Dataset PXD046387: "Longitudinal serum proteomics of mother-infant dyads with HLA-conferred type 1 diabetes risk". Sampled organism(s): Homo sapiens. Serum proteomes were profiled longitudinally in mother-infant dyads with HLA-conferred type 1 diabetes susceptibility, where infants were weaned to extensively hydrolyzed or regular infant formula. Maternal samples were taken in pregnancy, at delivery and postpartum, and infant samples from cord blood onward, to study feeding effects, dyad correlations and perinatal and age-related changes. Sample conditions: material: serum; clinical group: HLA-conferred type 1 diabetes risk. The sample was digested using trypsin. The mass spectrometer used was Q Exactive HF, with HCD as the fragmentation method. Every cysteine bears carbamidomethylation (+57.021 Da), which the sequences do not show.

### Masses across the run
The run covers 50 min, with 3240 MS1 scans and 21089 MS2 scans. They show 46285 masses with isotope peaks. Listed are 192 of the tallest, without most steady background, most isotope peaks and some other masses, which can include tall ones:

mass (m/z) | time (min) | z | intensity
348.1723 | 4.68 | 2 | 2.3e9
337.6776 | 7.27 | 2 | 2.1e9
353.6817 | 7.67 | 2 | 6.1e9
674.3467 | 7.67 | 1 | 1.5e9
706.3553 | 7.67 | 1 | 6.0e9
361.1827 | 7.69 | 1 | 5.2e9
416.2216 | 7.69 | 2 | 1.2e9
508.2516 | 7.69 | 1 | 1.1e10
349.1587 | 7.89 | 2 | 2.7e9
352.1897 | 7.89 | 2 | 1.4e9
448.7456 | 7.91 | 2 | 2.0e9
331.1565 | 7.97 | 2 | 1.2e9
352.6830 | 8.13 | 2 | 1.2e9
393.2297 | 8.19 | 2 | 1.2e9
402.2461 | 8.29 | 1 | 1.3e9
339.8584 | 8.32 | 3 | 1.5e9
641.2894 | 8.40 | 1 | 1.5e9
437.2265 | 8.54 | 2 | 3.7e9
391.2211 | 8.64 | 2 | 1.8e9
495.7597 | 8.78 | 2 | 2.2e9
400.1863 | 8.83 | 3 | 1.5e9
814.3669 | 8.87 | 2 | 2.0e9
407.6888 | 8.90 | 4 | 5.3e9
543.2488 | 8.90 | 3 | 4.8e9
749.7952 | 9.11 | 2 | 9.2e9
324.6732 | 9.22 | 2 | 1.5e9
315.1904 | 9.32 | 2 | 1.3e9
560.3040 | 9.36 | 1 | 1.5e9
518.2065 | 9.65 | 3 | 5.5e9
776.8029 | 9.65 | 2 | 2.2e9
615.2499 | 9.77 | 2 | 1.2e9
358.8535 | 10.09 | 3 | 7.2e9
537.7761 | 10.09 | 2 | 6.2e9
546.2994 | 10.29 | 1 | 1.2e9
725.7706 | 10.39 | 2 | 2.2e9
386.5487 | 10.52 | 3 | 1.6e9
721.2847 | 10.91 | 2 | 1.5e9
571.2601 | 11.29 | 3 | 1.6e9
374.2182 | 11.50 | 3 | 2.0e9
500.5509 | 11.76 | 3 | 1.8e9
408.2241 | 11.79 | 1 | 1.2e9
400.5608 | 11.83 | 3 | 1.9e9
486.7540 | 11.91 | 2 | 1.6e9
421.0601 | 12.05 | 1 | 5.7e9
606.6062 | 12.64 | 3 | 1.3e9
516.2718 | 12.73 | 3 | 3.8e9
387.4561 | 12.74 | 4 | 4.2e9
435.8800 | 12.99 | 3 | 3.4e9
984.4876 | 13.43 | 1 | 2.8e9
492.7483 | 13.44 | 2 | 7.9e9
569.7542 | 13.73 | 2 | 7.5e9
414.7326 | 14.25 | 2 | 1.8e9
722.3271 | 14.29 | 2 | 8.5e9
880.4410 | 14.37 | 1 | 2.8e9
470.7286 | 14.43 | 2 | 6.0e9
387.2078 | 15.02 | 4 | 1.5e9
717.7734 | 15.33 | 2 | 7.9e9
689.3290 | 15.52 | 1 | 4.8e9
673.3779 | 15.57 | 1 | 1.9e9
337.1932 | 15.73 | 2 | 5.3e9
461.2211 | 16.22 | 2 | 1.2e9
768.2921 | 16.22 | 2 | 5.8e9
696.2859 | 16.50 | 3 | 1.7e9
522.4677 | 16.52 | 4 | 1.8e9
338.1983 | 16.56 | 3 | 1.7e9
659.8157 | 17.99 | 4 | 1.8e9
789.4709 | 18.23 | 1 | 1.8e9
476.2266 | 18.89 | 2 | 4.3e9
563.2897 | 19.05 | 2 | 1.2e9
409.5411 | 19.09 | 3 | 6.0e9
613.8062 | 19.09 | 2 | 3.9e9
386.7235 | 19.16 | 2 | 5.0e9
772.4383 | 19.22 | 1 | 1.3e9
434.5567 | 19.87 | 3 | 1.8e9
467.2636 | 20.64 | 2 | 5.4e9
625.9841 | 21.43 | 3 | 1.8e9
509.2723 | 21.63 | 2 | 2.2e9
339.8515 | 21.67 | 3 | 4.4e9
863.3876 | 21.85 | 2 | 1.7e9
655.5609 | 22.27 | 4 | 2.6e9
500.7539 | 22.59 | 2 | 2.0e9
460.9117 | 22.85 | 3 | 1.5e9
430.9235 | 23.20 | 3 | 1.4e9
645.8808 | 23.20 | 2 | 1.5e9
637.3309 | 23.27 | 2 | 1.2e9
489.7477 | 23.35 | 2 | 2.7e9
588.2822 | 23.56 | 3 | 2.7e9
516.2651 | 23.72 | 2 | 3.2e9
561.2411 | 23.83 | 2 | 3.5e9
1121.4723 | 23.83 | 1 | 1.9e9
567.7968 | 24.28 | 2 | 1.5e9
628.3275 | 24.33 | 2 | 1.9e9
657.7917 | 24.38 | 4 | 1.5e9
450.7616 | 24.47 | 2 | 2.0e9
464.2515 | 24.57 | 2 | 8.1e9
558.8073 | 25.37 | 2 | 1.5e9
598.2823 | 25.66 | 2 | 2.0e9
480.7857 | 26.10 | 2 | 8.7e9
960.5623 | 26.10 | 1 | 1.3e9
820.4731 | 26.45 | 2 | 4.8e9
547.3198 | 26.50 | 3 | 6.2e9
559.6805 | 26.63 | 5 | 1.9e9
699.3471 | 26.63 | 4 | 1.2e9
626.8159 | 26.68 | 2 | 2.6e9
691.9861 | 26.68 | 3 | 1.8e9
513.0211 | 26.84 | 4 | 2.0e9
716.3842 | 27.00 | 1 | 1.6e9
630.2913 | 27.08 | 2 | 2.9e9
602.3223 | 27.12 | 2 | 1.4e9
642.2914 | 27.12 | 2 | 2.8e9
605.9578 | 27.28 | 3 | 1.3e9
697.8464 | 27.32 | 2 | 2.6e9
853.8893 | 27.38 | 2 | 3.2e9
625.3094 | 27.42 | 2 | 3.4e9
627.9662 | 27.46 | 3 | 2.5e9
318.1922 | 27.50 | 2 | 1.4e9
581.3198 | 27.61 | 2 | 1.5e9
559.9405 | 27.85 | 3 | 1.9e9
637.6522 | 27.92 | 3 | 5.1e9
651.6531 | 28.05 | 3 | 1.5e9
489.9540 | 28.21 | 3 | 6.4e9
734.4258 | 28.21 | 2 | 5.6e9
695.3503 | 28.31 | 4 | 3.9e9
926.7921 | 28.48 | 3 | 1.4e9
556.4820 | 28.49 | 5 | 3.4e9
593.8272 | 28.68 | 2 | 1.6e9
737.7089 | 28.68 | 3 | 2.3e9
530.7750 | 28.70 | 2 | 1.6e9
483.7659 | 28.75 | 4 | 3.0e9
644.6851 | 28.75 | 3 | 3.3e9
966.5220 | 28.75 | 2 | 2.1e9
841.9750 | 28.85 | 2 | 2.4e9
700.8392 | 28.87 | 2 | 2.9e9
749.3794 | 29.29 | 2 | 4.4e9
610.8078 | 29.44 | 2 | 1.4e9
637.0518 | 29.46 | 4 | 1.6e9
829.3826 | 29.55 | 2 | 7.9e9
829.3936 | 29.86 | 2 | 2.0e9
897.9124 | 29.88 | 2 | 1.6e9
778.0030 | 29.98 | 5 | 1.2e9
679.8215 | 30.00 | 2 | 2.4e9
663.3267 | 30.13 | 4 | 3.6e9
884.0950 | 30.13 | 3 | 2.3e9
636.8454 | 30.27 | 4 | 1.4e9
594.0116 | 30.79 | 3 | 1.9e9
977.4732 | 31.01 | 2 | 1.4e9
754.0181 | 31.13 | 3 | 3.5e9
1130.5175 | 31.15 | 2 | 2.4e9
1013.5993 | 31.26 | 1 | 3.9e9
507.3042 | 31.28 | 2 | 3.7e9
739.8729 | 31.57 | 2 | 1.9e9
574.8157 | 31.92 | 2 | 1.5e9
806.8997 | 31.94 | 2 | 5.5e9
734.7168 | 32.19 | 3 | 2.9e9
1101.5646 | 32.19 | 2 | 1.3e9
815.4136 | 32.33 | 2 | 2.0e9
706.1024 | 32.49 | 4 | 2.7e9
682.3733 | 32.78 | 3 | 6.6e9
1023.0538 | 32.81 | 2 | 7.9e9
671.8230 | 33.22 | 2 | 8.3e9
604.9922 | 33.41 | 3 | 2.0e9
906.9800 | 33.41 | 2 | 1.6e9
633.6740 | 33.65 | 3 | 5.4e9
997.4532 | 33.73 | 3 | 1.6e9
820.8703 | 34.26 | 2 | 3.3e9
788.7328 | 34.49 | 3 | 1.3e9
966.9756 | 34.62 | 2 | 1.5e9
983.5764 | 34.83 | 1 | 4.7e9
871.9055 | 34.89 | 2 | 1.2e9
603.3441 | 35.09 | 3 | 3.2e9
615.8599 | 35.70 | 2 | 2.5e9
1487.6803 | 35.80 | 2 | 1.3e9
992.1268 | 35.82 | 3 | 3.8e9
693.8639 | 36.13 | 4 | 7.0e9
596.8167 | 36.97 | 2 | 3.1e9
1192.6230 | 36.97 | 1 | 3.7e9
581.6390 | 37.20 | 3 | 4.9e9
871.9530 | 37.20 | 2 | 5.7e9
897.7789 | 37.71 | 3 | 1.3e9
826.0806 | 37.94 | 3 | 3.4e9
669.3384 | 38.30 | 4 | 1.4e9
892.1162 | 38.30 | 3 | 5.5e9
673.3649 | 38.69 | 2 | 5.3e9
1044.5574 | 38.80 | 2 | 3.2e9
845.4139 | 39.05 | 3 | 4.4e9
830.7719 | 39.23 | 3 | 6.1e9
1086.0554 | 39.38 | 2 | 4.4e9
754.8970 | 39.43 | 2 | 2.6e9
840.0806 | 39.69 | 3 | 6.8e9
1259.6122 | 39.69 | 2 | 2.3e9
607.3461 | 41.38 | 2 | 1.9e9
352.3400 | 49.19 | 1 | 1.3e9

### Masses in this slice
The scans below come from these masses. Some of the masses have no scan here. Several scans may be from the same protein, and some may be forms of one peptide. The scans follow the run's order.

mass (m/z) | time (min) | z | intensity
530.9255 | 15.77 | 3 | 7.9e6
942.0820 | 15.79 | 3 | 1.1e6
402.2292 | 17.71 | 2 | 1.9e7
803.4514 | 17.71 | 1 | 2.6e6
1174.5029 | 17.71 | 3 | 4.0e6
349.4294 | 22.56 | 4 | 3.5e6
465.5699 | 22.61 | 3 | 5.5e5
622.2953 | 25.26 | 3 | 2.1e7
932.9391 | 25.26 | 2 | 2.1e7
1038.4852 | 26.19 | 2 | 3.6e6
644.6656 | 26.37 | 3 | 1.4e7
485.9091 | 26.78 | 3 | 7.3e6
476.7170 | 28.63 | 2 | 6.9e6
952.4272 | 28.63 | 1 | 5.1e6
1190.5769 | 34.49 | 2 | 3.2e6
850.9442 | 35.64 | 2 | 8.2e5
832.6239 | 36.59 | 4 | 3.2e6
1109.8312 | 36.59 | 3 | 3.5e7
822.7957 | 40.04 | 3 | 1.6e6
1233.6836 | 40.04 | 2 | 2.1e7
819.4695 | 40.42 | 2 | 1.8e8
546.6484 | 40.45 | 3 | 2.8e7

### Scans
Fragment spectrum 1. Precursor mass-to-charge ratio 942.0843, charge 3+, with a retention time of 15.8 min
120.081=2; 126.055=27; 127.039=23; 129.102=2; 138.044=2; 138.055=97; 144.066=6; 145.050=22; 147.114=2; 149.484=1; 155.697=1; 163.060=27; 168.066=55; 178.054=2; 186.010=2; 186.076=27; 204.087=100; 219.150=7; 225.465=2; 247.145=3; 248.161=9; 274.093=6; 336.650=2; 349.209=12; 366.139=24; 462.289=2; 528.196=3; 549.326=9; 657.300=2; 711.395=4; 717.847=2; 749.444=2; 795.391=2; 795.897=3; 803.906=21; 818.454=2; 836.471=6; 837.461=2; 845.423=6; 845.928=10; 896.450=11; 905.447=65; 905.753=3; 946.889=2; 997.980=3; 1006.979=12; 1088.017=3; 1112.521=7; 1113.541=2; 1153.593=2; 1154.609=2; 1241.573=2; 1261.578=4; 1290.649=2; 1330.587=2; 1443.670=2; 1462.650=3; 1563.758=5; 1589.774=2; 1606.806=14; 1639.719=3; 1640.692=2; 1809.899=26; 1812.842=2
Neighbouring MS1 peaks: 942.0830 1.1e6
Rank 1: FVEGSHN[Glycan:HexNAc2Hex5]STVSLTTK selected as M+1
Probability: 90%
Annotation:
  120.081 imm(F)
  129.102 y1-H2O
  138.055 ox HexNAc fragment
  144.066 ox HexNAc fragment
  147.114 y1
  168.066 ox HexNAc-2H2O
  186.076 ox HexNAc-H2O
  204.087 ox HexNAc
  219.150 a2
  247.145 b2
  248.161 y2
  349.209 y3
  366.139 ox HexHexNAc
  462.289 y4
  528.196 ox Hex2HexNAc
  549.326 y5
  657.300 b6
  749.444 y7
  803.906 Y0++
  818.454 y8-H2O
  836.471 y8
  905.447 Y1++
  1006.979 Y2++
  1088.017 Y3++
  1241.573 b12-NH3
  1443.670 b14-NH3
  1606.806 Y0
  1809.899 Y1

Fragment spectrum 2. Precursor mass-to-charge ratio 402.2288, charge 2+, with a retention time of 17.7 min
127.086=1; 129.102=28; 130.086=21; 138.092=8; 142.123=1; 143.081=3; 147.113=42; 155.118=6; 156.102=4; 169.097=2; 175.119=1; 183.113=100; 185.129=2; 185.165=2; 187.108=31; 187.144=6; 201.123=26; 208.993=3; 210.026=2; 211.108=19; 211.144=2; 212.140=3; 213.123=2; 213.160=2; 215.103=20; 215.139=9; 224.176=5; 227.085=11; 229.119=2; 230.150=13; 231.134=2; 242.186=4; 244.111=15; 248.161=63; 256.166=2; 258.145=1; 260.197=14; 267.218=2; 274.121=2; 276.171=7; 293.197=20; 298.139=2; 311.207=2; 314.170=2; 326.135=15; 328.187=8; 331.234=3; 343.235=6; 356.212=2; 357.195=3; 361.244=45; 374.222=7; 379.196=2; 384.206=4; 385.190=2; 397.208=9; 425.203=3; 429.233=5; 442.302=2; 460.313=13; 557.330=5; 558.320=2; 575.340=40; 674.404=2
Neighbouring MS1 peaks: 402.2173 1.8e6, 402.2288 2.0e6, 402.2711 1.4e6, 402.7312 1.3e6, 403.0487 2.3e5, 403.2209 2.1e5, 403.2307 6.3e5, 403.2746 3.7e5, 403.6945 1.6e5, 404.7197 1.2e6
Rank 1: EVDVLTK
Probability: 99%
Annotation:
  129.102 y1-H2O
  130.086 y1-NH3
  147.113 y1
  185.165 VL-CO internal
  187.108 VD-CO internal
  187.144 LT-CO internal
  201.123 a2
  211.108 b2-H2O
  213.160 VL internal
  215.103 VD internal
  215.139 LT internal
  229.119 b2
  230.150 y2-H2O
  231.134 y2-NH3
  248.161 y2
  314.170 VDV internal
  326.135 b3-H2O
  328.187 DVL internal
  343.235 y3-H2O
  361.244 y3
  425.203 b4-H2O
  429.233 DVLT internal
  442.302 y4-H2O
  460.313 y4
  557.330 y5-H2O
  575.340 y5
  674.404 y6

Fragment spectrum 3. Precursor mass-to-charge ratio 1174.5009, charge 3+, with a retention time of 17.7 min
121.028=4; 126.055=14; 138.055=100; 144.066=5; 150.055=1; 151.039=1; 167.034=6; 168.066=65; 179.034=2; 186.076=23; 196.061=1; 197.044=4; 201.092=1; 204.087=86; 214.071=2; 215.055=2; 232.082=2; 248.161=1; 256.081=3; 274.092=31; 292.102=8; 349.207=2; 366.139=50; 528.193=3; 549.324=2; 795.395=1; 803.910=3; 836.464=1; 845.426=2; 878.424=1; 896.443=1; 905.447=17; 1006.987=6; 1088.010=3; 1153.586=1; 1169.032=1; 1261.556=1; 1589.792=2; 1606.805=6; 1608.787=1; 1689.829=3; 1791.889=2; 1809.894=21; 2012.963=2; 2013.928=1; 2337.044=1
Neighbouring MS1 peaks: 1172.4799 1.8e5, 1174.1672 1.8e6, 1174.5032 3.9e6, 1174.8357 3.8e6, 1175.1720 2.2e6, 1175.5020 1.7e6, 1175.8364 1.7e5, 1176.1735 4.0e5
Rank 1: FVEGSHN[Glycan:HexNAc4Hex5NeuAc1]STVSLTTK selected as M+1
Probability: 90%
Annotation:
  138.055 ox HexNAc fragment
  144.066 ox HexNAc fragment
  168.066 ox HexNAc-2H2O
  186.076 ox HexNAc-H2O
  204.087 ox HexNAc
  248.161 y2
  274.092 ox NeuAc-H2O
  292.102 ox NeuAc
  349.207 y3
  366.139 ox HexHexNAc
  528.193 ox Hex2HexNAc
  549.324 y5
  803.910 Y0++
  836.464 y8
  905.447 Y1++
  1006.987 Y2++
  1088.010 Y3++
  1169.032 Y4++
  1606.805 Y0
  1809.894 Y1
  2012.963 Y2
  2337.044 Y4

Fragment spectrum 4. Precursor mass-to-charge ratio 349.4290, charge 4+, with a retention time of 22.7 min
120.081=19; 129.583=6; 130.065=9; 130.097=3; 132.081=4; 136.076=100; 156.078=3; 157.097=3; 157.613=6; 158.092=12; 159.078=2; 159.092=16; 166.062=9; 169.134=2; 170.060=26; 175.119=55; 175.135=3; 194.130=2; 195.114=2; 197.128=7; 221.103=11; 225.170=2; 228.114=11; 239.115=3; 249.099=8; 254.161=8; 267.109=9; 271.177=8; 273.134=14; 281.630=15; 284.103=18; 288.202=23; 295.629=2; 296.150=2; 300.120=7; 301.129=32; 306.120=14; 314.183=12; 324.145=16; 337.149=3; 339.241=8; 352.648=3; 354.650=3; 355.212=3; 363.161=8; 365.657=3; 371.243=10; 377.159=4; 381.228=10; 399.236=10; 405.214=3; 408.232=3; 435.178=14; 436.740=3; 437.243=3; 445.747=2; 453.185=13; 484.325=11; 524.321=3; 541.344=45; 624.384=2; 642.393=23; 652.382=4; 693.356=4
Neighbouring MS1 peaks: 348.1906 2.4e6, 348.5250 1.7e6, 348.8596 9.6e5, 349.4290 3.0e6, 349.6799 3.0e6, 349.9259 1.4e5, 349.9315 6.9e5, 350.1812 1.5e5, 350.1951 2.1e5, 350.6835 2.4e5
Rank 1: YHWEHTGLT[Dehydrated]LR
Probability: 90%
Annotation:
  136.076 imm(Y)
  158.092 y1-NH3
  159.078 TG internal
  159.092 imm(W)
  169.134 LT[Dehydrated]-CO internal
  175.119 y1
  197.128 LT[Dehydrated] internal
  221.103 HT-H2O internal
  239.115 HT internal
  249.099 EH-H2O internal
  267.109 EH internal
  271.177 y5++
  273.134 a2
  288.202 y2
  296.150 HW-CO internal
  301.129 b2
  324.145 HW internal
  371.243 y3
  377.159 b5++
  381.228 y7-H2O++
  435.178 HWE-H2O internal
  445.747 y8-H2O++
  453.185 HWE internal
  484.325 y4
  524.321 y5-NH3
  541.344 y5
  624.384 y6-H2O
  642.393 y6

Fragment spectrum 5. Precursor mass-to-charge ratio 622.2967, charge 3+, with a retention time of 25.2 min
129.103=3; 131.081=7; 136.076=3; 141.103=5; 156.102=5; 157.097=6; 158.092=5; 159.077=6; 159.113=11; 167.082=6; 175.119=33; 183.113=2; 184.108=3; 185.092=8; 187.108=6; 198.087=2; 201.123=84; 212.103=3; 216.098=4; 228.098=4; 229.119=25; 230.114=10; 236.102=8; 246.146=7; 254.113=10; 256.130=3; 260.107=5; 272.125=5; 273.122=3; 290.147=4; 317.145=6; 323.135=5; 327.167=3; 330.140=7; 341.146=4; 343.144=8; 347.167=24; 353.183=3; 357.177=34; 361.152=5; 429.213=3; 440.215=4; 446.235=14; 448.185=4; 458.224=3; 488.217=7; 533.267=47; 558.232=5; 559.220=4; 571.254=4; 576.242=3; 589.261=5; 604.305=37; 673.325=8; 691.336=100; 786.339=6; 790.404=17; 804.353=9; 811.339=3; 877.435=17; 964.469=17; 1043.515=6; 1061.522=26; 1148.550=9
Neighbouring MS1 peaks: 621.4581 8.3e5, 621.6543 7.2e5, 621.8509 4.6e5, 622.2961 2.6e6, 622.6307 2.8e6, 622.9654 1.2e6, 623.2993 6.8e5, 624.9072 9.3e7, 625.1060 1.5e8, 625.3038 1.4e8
Rank 1: DIQMTQSPSSVSASVGDR
Probability: 99%
Annotation:
  129.103 VG-CO internal
  131.081 SA-CO internal
  157.097 VG internal
  158.092 y1-NH3
  159.077 SA internal
  159.113 SV-CO internal
  167.082 SP-H2O internal
  175.119 y1
  185.092 SP internal
  187.108 SV internal
  198.087 QS-H2O internal
  201.123 a2
  212.103 TQ-H2O internal
  216.098 QS internal
  229.119 b2
  230.114 TQ internal
  254.113 SPS-H2O internal
  260.107 QM internal
  272.125 SPS internal
  273.122 y2-NH3
  290.147 y2
  317.145 TQS internal
  330.140 y3-NH3
  343.144 QMT-H2O internal
  347.167 y3
  357.177 b3
  361.152 QMT internal
  429.213 y4-NH3
  446.235 y4
  448.185 MTQS internal
  458.224 PSSVS internal
  488.217 b4
  533.267 y5
  571.254 b5-H2O
  589.261 b5
  604.305 y6
  673.325 y7-H2O
  691.336 y7
  786.339 b7-H2O
  790.404 y8
  804.353 b7
  877.435 y9
  964.469 y10
  1043.515 y11-H2O
  1061.522 y11
  1148.550 y12

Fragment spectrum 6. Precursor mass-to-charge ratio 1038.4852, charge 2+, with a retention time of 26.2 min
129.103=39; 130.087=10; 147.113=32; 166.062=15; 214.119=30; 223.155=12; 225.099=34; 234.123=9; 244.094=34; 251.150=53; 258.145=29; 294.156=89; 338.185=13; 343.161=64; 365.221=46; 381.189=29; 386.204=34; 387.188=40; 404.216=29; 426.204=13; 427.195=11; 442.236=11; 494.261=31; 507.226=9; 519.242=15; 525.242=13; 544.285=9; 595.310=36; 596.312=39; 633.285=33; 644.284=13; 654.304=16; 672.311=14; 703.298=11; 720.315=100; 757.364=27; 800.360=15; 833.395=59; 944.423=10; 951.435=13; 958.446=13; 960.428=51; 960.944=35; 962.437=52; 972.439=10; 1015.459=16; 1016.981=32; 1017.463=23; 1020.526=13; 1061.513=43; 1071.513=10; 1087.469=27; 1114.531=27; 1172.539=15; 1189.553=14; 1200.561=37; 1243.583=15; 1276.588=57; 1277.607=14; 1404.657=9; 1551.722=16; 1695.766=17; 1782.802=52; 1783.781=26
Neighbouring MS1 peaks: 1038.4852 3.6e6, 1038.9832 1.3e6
Rank 1: [Carbamyl]-IHSGSFQSQVELSNDQEK
Probability: 90%
Annotation:
  129.103 a1
  130.087 y1-NH3
  147.113 y1
  225.099 HS internal
  244.094 DQ internal
  258.145 y2-H2O
  294.156 b2
  381.189 b3
  386.204 y3-H2O
  387.188 y3-NH3
  404.216 y3
  507.226 b5-H2O
  519.242 y4
  525.242 b5
  633.285 y5
  654.304 b6-H2O
  672.311 b6
  703.298 y6-NH3
  720.315 y6
  800.360 b7
  833.395 y7
  944.423 y8-H2O
  951.435 y17-H2O++
  960.428 y17++
  962.437 y8
  1015.459 b9
  1061.513 y9
  1114.531 b10
  1172.539 y10-NH3
  1189.553 y10
  1243.583 b11
  1276.588 y11
  1404.657 y12
  1551.722 y13
  1695.766 y15
  1782.802 y16
  1783.781 b16-NH3

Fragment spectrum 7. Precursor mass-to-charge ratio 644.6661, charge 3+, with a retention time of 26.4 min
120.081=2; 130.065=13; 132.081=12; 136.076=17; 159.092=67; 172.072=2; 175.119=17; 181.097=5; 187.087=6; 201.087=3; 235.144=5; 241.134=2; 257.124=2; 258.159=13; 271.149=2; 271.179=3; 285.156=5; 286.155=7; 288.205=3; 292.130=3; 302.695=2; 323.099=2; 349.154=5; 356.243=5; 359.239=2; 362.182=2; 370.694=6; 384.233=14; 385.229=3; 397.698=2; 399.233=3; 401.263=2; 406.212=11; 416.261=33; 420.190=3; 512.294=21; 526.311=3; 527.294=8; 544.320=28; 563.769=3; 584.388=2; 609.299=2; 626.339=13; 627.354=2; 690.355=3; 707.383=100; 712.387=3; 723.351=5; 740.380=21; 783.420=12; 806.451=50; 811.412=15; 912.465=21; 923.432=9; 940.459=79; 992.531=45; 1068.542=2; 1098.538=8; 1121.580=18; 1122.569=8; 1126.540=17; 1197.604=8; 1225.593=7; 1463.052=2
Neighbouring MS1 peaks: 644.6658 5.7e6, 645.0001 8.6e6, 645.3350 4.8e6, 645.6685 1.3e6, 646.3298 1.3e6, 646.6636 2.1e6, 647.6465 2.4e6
Rank 1: RNLQNNAEWVYQGAIR
Probability: 99%
Annotation:
  136.076 imm(Y)
  159.092 imm(W)
  175.119 y1
  201.087 AE internal
  257.124 QGA internal
  258.159 WV-CO internal
  271.149 b2
  271.179 y2-NH3
  286.155 WV internal
  288.205 y2
  292.130 YQ internal
  356.243 a3
  359.239 y3
  362.182 b6-NH3++
  370.694 b6++
  384.233 b3
  397.698 b7-NH3++
  399.233 y4-NH3
  406.212 b7++
  416.261 y4
  420.190 YQGA internal
  512.294 b4
  527.294 y5-NH3
  544.320 y5
  563.769 b9++
  626.339 b5
  690.355 y6-NH3
  707.383 y6
  712.387 a6
  723.351 b6-NH3
  740.380 b6
  783.420 a7
  806.451 y7
  811.412 b7
  912.465 a8
  923.432 b8-NH3
  940.459 b8
  992.531 y8
  1098.538 a9
  1121.580 y9
  1126.540 b9

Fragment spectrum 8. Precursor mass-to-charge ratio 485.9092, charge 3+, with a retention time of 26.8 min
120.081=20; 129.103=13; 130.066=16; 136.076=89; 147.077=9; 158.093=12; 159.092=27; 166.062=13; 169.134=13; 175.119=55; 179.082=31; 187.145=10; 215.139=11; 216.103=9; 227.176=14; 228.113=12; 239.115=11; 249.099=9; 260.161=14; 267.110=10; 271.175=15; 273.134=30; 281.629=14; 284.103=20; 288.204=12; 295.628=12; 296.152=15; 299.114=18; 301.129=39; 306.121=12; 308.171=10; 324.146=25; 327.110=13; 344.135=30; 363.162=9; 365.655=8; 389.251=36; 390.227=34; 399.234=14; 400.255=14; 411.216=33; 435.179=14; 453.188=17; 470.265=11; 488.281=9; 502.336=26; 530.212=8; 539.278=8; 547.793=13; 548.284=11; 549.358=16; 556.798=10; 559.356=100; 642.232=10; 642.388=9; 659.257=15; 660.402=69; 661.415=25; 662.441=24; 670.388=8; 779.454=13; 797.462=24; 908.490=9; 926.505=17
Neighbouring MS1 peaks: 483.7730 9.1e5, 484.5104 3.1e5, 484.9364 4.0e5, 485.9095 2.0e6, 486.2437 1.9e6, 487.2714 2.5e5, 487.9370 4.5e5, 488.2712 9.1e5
Rank 1: [Carbamyl]-YHWEHTGLTLR
Probability: 90%
Annotation:
  136.076 imm(Y)
  158.093 y1-NH3
  159.092 imm(W)
  175.119 y1
  179.082 a1
  187.145 LT-CO internal
  215.139 LT internal
  239.115 HT internal
  249.099 EH-H2O internal
  267.110 EH internal
  271.175 y2-NH3
  288.204 y2
  296.152 HW-CO internal
  324.146 HW internal
  344.135 b2
  389.251 y3
  390.227 y7-H2O++
  399.234 y7++
  435.179 HWE-H2O internal
  453.188 HWE internal
  502.336 y4
  530.212 b3
  547.793 y9-H2O++
  548.284 y9-NH3++
  556.798 y9++
  559.356 y5
  642.388 y6-H2O
  659.257 b4
  660.402 y6
  779.454 y7-H2O
  797.462 y7
  908.490 y8-H2O
  926.505 y8

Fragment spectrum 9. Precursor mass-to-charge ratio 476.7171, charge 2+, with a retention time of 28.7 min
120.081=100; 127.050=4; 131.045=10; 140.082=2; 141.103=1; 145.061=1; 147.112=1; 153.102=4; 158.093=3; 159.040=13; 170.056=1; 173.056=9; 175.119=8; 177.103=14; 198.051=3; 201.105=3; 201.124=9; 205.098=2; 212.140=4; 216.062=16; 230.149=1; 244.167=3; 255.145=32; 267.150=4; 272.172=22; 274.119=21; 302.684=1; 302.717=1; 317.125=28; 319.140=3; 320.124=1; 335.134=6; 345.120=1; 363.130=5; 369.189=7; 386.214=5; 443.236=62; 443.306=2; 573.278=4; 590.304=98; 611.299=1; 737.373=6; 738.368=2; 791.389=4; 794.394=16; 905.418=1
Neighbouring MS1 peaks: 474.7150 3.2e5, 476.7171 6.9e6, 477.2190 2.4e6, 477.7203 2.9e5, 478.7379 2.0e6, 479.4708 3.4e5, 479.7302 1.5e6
Rank 1: [Carbamyl]-DGFFGNPR
Probability: 90%
Annotation:
  120.081 imm(F)
  131.045 a1
  158.093 y1-NH3
  159.040 b1
  175.119 y1
  177.103 GF-CO internal
  198.051 b2-H2O
  205.098 GF internal
  216.062 b2
  255.145 y2-NH3
  272.172 y2
  319.140 FGN internal
  335.134 a3
  345.120 b3-H2O
  363.130 b3
  369.189 y6++
  386.214 y3
  443.236 y4
  573.278 y5-NH3
  590.304 y5
  737.373 y6
  794.394 y7

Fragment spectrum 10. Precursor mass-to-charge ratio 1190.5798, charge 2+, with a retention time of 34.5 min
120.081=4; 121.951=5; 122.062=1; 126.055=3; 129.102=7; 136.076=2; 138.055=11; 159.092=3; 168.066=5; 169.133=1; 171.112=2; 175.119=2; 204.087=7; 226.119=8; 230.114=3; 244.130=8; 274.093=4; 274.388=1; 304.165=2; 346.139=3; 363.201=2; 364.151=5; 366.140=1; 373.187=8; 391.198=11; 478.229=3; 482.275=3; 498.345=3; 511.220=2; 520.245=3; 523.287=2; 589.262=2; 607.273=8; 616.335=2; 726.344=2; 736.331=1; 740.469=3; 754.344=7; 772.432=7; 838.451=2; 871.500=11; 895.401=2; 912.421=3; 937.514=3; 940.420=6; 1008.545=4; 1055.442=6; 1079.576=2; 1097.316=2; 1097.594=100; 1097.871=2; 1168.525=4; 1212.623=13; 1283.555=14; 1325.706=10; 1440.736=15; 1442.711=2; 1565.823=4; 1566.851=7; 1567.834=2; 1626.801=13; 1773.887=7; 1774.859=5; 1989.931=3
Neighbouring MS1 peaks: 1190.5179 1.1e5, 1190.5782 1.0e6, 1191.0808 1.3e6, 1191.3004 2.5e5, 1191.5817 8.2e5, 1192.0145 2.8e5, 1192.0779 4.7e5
Rank 1: DKFSEFWDLDPEVRPTSAVAA
Probability: 99%
Annotation:
  120.081 imm(F)
  159.092 imm(W)
  171.112 AV internal
  226.119 b2-H2O
  244.130 b2
  346.139 FSE-H2O internal
  363.201 a3
  364.151 FSE internal
  373.187 b3-H2O
  391.198 b3
  478.229 b4
  482.275 PEVR internal
  511.220 FSEF internal
  589.262 b5-H2O
  607.273 b5
  616.335 y7
  726.344 a6
  736.331 b6-H2O
  754.344 b6
  772.432 y8
  871.500 y9
  912.421 a7
  940.420 b7
  1055.442 b8
  1079.576 y11-H2O
  1097.594 y11
  1168.525 b9
  1212.623 y12
  1283.555 b10
  1325.706 y13
  1440.736 y14
  1626.801 y15
  1773.887 y16

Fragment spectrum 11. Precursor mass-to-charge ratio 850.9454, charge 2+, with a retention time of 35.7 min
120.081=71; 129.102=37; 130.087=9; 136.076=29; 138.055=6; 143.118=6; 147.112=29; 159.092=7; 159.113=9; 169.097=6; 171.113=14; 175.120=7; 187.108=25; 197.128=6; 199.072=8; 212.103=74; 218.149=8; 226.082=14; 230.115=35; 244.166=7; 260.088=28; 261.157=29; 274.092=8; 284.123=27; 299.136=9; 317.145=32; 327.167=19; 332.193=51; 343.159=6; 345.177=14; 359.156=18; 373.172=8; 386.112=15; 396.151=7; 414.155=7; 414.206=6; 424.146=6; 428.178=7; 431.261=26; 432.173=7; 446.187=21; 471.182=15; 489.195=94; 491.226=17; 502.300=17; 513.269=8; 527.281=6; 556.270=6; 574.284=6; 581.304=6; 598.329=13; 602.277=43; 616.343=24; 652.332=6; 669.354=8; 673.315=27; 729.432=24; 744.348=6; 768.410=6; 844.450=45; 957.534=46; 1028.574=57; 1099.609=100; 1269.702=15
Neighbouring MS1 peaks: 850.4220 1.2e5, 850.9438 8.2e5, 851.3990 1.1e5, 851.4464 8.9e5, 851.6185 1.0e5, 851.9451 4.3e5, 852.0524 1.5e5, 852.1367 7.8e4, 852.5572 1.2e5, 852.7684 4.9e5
Rank 1: [Carbamyl]-SVSDGIAALDLNAVANK
Probability: 90%
Annotation:
  129.102 y1-H2O
  130.087 y1-NH3
  143.118 GI-CO internal
  147.112 y1
  159.113 VS-CO internal
  169.097 VS-H2O internal
  171.113 GI internal
  187.108 VS internal
  212.103 b2-H2O
  230.115 b2
  260.088 SDG internal
  261.157 y2
  299.136 b3-H2O
  317.145 b3
  332.193 y3
  343.159 DLN internal
  359.156 VSDG internal
  373.172 SDGI internal
  431.261 y4
  432.173 b4
  471.182 b5-H2O
  489.195 b5
  502.300 y5
  574.284 a6
  598.329 y12-NH3++
  602.277 b6
  616.343 y6
  673.315 b7
  729.432 y7
  744.348 b8
  844.450 y8
  957.534 y9
  1028.574 y10
  1099.609 y11
  1269.702 y13

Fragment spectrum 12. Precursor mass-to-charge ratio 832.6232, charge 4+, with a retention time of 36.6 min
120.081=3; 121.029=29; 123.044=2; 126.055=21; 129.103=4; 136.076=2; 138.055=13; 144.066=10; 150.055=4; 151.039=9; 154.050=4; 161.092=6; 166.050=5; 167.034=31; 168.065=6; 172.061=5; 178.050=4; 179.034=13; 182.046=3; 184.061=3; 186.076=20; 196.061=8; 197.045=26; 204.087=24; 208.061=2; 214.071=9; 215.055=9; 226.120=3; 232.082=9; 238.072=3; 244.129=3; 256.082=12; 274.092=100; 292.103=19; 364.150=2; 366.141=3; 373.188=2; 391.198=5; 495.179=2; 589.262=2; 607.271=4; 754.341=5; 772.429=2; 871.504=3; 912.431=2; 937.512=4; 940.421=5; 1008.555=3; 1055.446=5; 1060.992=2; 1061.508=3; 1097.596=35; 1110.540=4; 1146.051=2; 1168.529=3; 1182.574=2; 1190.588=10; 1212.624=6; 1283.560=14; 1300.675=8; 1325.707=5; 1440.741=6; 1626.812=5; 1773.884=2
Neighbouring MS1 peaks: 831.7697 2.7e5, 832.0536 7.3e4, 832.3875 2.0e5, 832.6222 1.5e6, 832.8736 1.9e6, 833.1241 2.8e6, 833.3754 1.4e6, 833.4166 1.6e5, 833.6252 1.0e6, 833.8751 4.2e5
Rank 1: DKFSEFWDLDPEVRPTSAVAA + O-linked sugar of composition HexNAc1Hex1NeuAc2 (+947.323 Da) (site open)
Probability: 90%
Annotation:
  120.081 imm(F)
  138.055 ox HexNAc fragment
  144.066 ox HexNAc fragment
  161.092 y2
  168.065 ox HexNAc-2H2O
  186.076 ox HexNAc-H2O
  204.087 ox HexNAc
  226.120 b2-H2O
  244.129 b2
  274.092 ox NeuAc-H2O
  292.103 ox NeuAc
  364.150 FSE internal
  366.141 ox HexHexNAc
  373.188 b3-H2O
  391.198 b3
  589.262 b5-H2O
  607.271 b5
  754.341 b6
  772.429 y8
  871.504 y9
  912.431 a7
  940.421 b7
  1055.446 b8
  1060.992 b18++
  1097.596 y11
  1110.540 b19++
  1146.051 b20++
  1168.529 b9
  1190.588 Y0++
  1212.624 y12
  1283.560 b10
  1325.707 y13
  1440.741 y14
  1626.812 y15
  1773.884 y16

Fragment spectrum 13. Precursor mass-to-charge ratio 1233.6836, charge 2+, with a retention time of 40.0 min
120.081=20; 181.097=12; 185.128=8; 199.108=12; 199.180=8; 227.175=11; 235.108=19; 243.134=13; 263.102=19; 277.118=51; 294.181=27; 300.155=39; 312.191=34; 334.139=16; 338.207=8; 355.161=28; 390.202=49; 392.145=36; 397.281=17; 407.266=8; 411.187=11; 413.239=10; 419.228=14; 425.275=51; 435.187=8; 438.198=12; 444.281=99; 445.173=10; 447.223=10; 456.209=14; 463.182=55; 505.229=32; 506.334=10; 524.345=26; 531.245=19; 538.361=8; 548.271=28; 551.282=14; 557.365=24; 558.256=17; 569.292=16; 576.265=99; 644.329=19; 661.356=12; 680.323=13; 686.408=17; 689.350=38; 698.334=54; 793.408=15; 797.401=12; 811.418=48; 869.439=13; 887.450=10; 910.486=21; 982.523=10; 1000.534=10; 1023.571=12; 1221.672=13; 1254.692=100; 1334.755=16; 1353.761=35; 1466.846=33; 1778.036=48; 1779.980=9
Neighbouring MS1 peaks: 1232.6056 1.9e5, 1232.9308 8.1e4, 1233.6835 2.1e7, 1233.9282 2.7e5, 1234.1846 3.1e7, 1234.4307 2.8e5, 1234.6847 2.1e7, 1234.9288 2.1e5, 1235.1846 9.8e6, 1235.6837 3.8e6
Rank 1: IADFELPTIIVPEQTIEIPSIK
Probability: 90%
Annotation:
  120.081 imm(F)
  181.097 PT-H2O internal
  185.128 b2
  199.108 PT internal
  199.180 II-CO internal
  227.175 II internal
  235.108 DF-CO internal
  243.134 EL internal
  263.102 DF internal
  277.118 FE internal
  294.181 LPT-H2O internal
  300.155 b3
  312.191 LPT internal
  334.139 ADF internal
  355.161 PEQ internal
  390.202 FEL internal
  392.145 DFE internal
  419.228 a4
  425.275 LPTI internal
  444.281 y4
  447.223 b4
  456.209 PEQT internal
  463.182 ADFE internal
  505.229 DFEL internal
  524.345 PTIIV internal
  548.271 a5
  557.365 y5
  558.256 b5-H2O
  569.292 PEQTI internal
  576.265 b5
  661.356 a6
  686.408 y6
  689.350 b6
  698.334 PEQTIE internal
  869.439 b8-H2O
  887.450 b8
  982.523 b9-H2O
  1000.534 b9
  1254.692 y11
  1353.761 y12
  1466.846 y13
  1778.036 y16

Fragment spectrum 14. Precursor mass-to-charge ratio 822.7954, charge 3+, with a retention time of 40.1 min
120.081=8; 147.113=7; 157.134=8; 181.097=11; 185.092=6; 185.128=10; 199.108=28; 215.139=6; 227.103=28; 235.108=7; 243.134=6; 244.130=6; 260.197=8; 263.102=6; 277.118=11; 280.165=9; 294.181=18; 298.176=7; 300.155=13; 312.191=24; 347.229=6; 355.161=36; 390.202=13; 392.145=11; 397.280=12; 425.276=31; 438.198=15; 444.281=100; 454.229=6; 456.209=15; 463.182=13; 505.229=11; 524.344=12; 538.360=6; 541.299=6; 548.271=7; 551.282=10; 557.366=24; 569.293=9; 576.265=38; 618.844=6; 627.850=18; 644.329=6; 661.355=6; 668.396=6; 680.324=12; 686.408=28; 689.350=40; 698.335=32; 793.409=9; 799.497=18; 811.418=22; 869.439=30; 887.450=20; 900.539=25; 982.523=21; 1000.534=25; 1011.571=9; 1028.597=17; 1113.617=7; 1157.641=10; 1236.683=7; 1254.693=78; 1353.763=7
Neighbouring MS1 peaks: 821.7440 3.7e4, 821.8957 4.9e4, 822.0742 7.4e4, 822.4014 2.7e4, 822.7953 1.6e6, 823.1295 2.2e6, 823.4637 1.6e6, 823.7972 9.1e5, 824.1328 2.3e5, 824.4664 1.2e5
The same neutral mass as scan 13, in a different charge state and at about the same time. The peaks in common include scan 13's b6, b8, b9, y4, y5, y6, y11 and y12.
Rank 1: IADFELPTIIVPEQTIEIPSIK
Probability: 99%
Annotation:
  120.081 imm(F)
  147.113 y1
  157.134 a2
  181.097 PT-H2O internal
  185.092 PS internal
  185.128 b2
  199.108 PT internal
  215.139 TI internal
  227.103 PE internal
  235.108 DF-CO internal
  243.134 EL internal
  260.197 y2
  263.102 DF internal
  277.118 FE internal
  280.165 IPS-H2O internal
  294.181 LPT-H2O internal
  298.176 IPS internal
  300.155 b3
  312.191 LPT internal
  347.229 y3
  355.161 PEQ internal
  390.202 FEL internal
  392.145 DFE internal
  425.276 LPTI internal
  444.281 y4
  454.229 VPEQ internal
  456.209 PEQT internal
  463.182 ADFE internal
  505.229 DFEL internal
  524.344 PTIIV internal
  548.271 a5
  557.366 y5
  569.293 PEQTI internal
  576.265 b5
  618.844 y11-H2O++
  627.850 y11++
  661.355 a6
  668.396 y6-H2O
  686.408 y6
  689.350 b6
  698.335 PEQTIE internal
  799.497 y7
  869.439 b8-H2O
  887.450 b8
  900.539 y8
  982.523 b9-H2O
  1000.534 b9
  1011.571 y9-NH3
  1028.597 y9
  1113.617 b10
  1157.641 y10
  1236.683 y11-H2O
  1254.693 y11
  1353.763 y12

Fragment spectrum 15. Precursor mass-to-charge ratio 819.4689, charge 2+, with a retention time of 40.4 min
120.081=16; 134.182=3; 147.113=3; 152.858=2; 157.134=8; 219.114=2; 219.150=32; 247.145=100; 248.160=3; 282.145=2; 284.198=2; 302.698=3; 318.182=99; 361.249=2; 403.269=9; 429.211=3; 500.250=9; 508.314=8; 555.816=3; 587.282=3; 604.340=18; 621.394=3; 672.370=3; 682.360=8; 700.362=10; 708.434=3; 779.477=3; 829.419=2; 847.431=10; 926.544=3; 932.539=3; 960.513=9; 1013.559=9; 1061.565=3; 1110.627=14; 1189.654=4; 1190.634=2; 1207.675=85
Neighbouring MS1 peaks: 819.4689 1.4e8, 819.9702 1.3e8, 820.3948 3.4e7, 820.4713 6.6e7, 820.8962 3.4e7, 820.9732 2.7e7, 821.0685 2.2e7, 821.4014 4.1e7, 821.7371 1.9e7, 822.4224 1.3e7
Rank 1: VFAIPPSFASIFLTK
Probability: 99%
Annotation:
  120.081 imm(F)
  147.113 y1
  219.114 FA internal
  219.150 a2
  247.145 b2
  248.160 y2
  282.145 PPS internal
  318.182 b3
  361.249 y3
  429.211 PPSF internal
  500.250 PPSFA internal
  508.314 y4
  555.816 y10++
  587.282 PPSFAS internal
  604.340 y11++
  621.394 y5
  708.434 y6
  779.477 y7
  926.544 y8
  1013.559 y9
  1110.627 y10
  1189.654 y11-H2O
  1190.634 y11-NH3
  1207.675 y11

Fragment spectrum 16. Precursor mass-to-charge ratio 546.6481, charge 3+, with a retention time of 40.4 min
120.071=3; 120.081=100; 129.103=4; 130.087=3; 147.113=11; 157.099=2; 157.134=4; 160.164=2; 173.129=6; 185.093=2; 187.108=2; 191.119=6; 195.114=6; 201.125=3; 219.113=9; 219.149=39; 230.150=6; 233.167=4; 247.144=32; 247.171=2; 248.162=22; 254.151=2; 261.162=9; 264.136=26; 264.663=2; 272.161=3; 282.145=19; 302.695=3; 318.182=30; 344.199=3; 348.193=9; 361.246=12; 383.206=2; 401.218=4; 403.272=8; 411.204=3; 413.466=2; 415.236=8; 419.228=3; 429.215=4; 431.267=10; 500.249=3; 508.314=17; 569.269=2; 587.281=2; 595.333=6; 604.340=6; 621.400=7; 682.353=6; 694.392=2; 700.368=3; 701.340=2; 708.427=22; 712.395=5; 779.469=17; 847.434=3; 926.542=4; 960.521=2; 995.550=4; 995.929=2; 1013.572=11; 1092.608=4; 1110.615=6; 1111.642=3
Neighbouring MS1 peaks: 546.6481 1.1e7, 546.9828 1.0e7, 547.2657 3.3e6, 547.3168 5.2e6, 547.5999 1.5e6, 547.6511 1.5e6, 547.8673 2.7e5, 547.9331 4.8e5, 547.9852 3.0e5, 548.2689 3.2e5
The same neutral mass as scan 15, in a different charge state and at about the same time. The peaks in common include that scan's y4, y5, y6, y7, y8, y9, y10 and y11++.
Rank 1: VFAIPPSFASIFLTK
Probability: 99%
Annotation:
  120.081 imm(F)
  129.103 y1-H2O
  130.087 y1-NH3
  147.113 y1
  157.099 PS-CO internal
  173.129 SI-CO internal
  185.093 PS internal
  191.119 FA-CO internal
  195.114 PP internal
  201.125 SI internal
  219.113 FA internal
  219.149 a2
  230.150 y2-H2O
  233.167 IF-CO internal
  247.144 b2
  248.162 y2
  254.151 ASI-H2O internal
  261.162 IF internal
  264.136 PPS-H2O internal
  272.161 ASI internal
  282.145 PPS internal
  318.182 b3
  348.193 SIF internal
  361.246 y3
  403.272 a4
  419.228 FASI internal
  429.215 PPSF internal
  431.267 b4
  500.249 PPSFA internal
  508.314 y4
  587.281 PPSFAS internal
  595.333 y11-H2O++
  604.340 y11++
  621.400 y5
  694.392 b7-H2O
  708.427 y6
  712.395 b7
  779.469 y7
  926.542 y8
  995.550 y9-H2O
  1013.572 y9
  1092.608 y10-H2O
  1110.615 y10

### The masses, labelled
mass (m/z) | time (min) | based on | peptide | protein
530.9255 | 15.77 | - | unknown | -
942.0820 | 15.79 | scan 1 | FVEGSHN[Glycan:HexNAc2Hex5]STVSLTTK selected as M+1 | APOB
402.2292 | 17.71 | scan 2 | EVDVLTK | APOB
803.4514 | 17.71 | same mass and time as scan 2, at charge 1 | EVDVLTK | APOB
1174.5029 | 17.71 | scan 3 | FVEGSHN[Glycan:HexNAc4Hex5NeuAc1]STVSLTTK selected as M+1 | APOB
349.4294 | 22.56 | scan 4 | YHWEHTGLT[Dehydrated]LR | APOB
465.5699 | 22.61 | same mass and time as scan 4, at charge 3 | YHWEHTGLT[Dehydrated]LR | APOB
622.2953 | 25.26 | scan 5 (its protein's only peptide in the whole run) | DIQMTQSPSSVSASVGDR | IGKV1D-12 (or a close relative) (rests on one peptide)
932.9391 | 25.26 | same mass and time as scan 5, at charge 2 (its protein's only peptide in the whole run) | DIQMTQSPSSVSASVGDR | IGKV1D-12 (or a close relative) (rests on one peptide)
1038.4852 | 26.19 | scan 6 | [Carbamyl]-IHSGSFQSQVELSNDQEK | APOB
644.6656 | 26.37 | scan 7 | RNLQNNAEWVYQGAIR | APOB
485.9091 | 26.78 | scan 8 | [Carbamyl]-YHWEHTGLTLR | APOB
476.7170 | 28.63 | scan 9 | [Carbamyl]-DGFFGNPR | IGHM (or a close relative)
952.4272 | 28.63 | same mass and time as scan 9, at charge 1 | [Carbamyl]-DGFFGNPR | IGHM (or a close relative)
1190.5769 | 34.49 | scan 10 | DKFSEFWDLDPEVRPTSAVAA | APOC3
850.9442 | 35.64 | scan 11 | [Carbamyl]-SVSDGIAALDLNAVANK | APOB
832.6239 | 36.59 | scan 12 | DKFSEFWDLDPEVRPTSAVAA, carrying O-linked sugar of composition HexNAc1Hex1NeuAc2 (+947.323 Da) at an undetermined site | APOC3
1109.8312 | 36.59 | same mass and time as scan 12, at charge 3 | DKFSEFWDLDPEVRPTSAVAA and O-linked sugar of composition HexNAc1Hex1NeuAc2 (+947.323 Da), position not fixed by the fragments | APOC3
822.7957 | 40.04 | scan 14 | IADFELPTIIVPEQTIEIPSIK | APOB
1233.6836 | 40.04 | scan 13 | IADFELPTIIVPEQTIEIPSIK | APOB
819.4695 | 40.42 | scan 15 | VFAIPPSFASIFLTK | IGHM (or a close relative)
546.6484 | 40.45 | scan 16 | VFAIPPSFASIFLTK | IGHM (or a close relative)

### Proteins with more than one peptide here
- Scans 1, 2, 3, 4, 6, 7, 8, 11, 13 and 14: 7 peptides of Apolipoprotein B-100 (APOB, P04114). These scans cover residues 3405-3419, 3639-3656, 3793-3799, 3830-3868, 4088-4098 and 4106-4121 of its 4563 residues.
- Scans 9, 15 and 16: 2 peptides of Immunoglobulin heavy constant mu (IGHM, P01871). These scans cover residues 121-128 and 224-238 of its 474 residues. Each could also come from a close relative.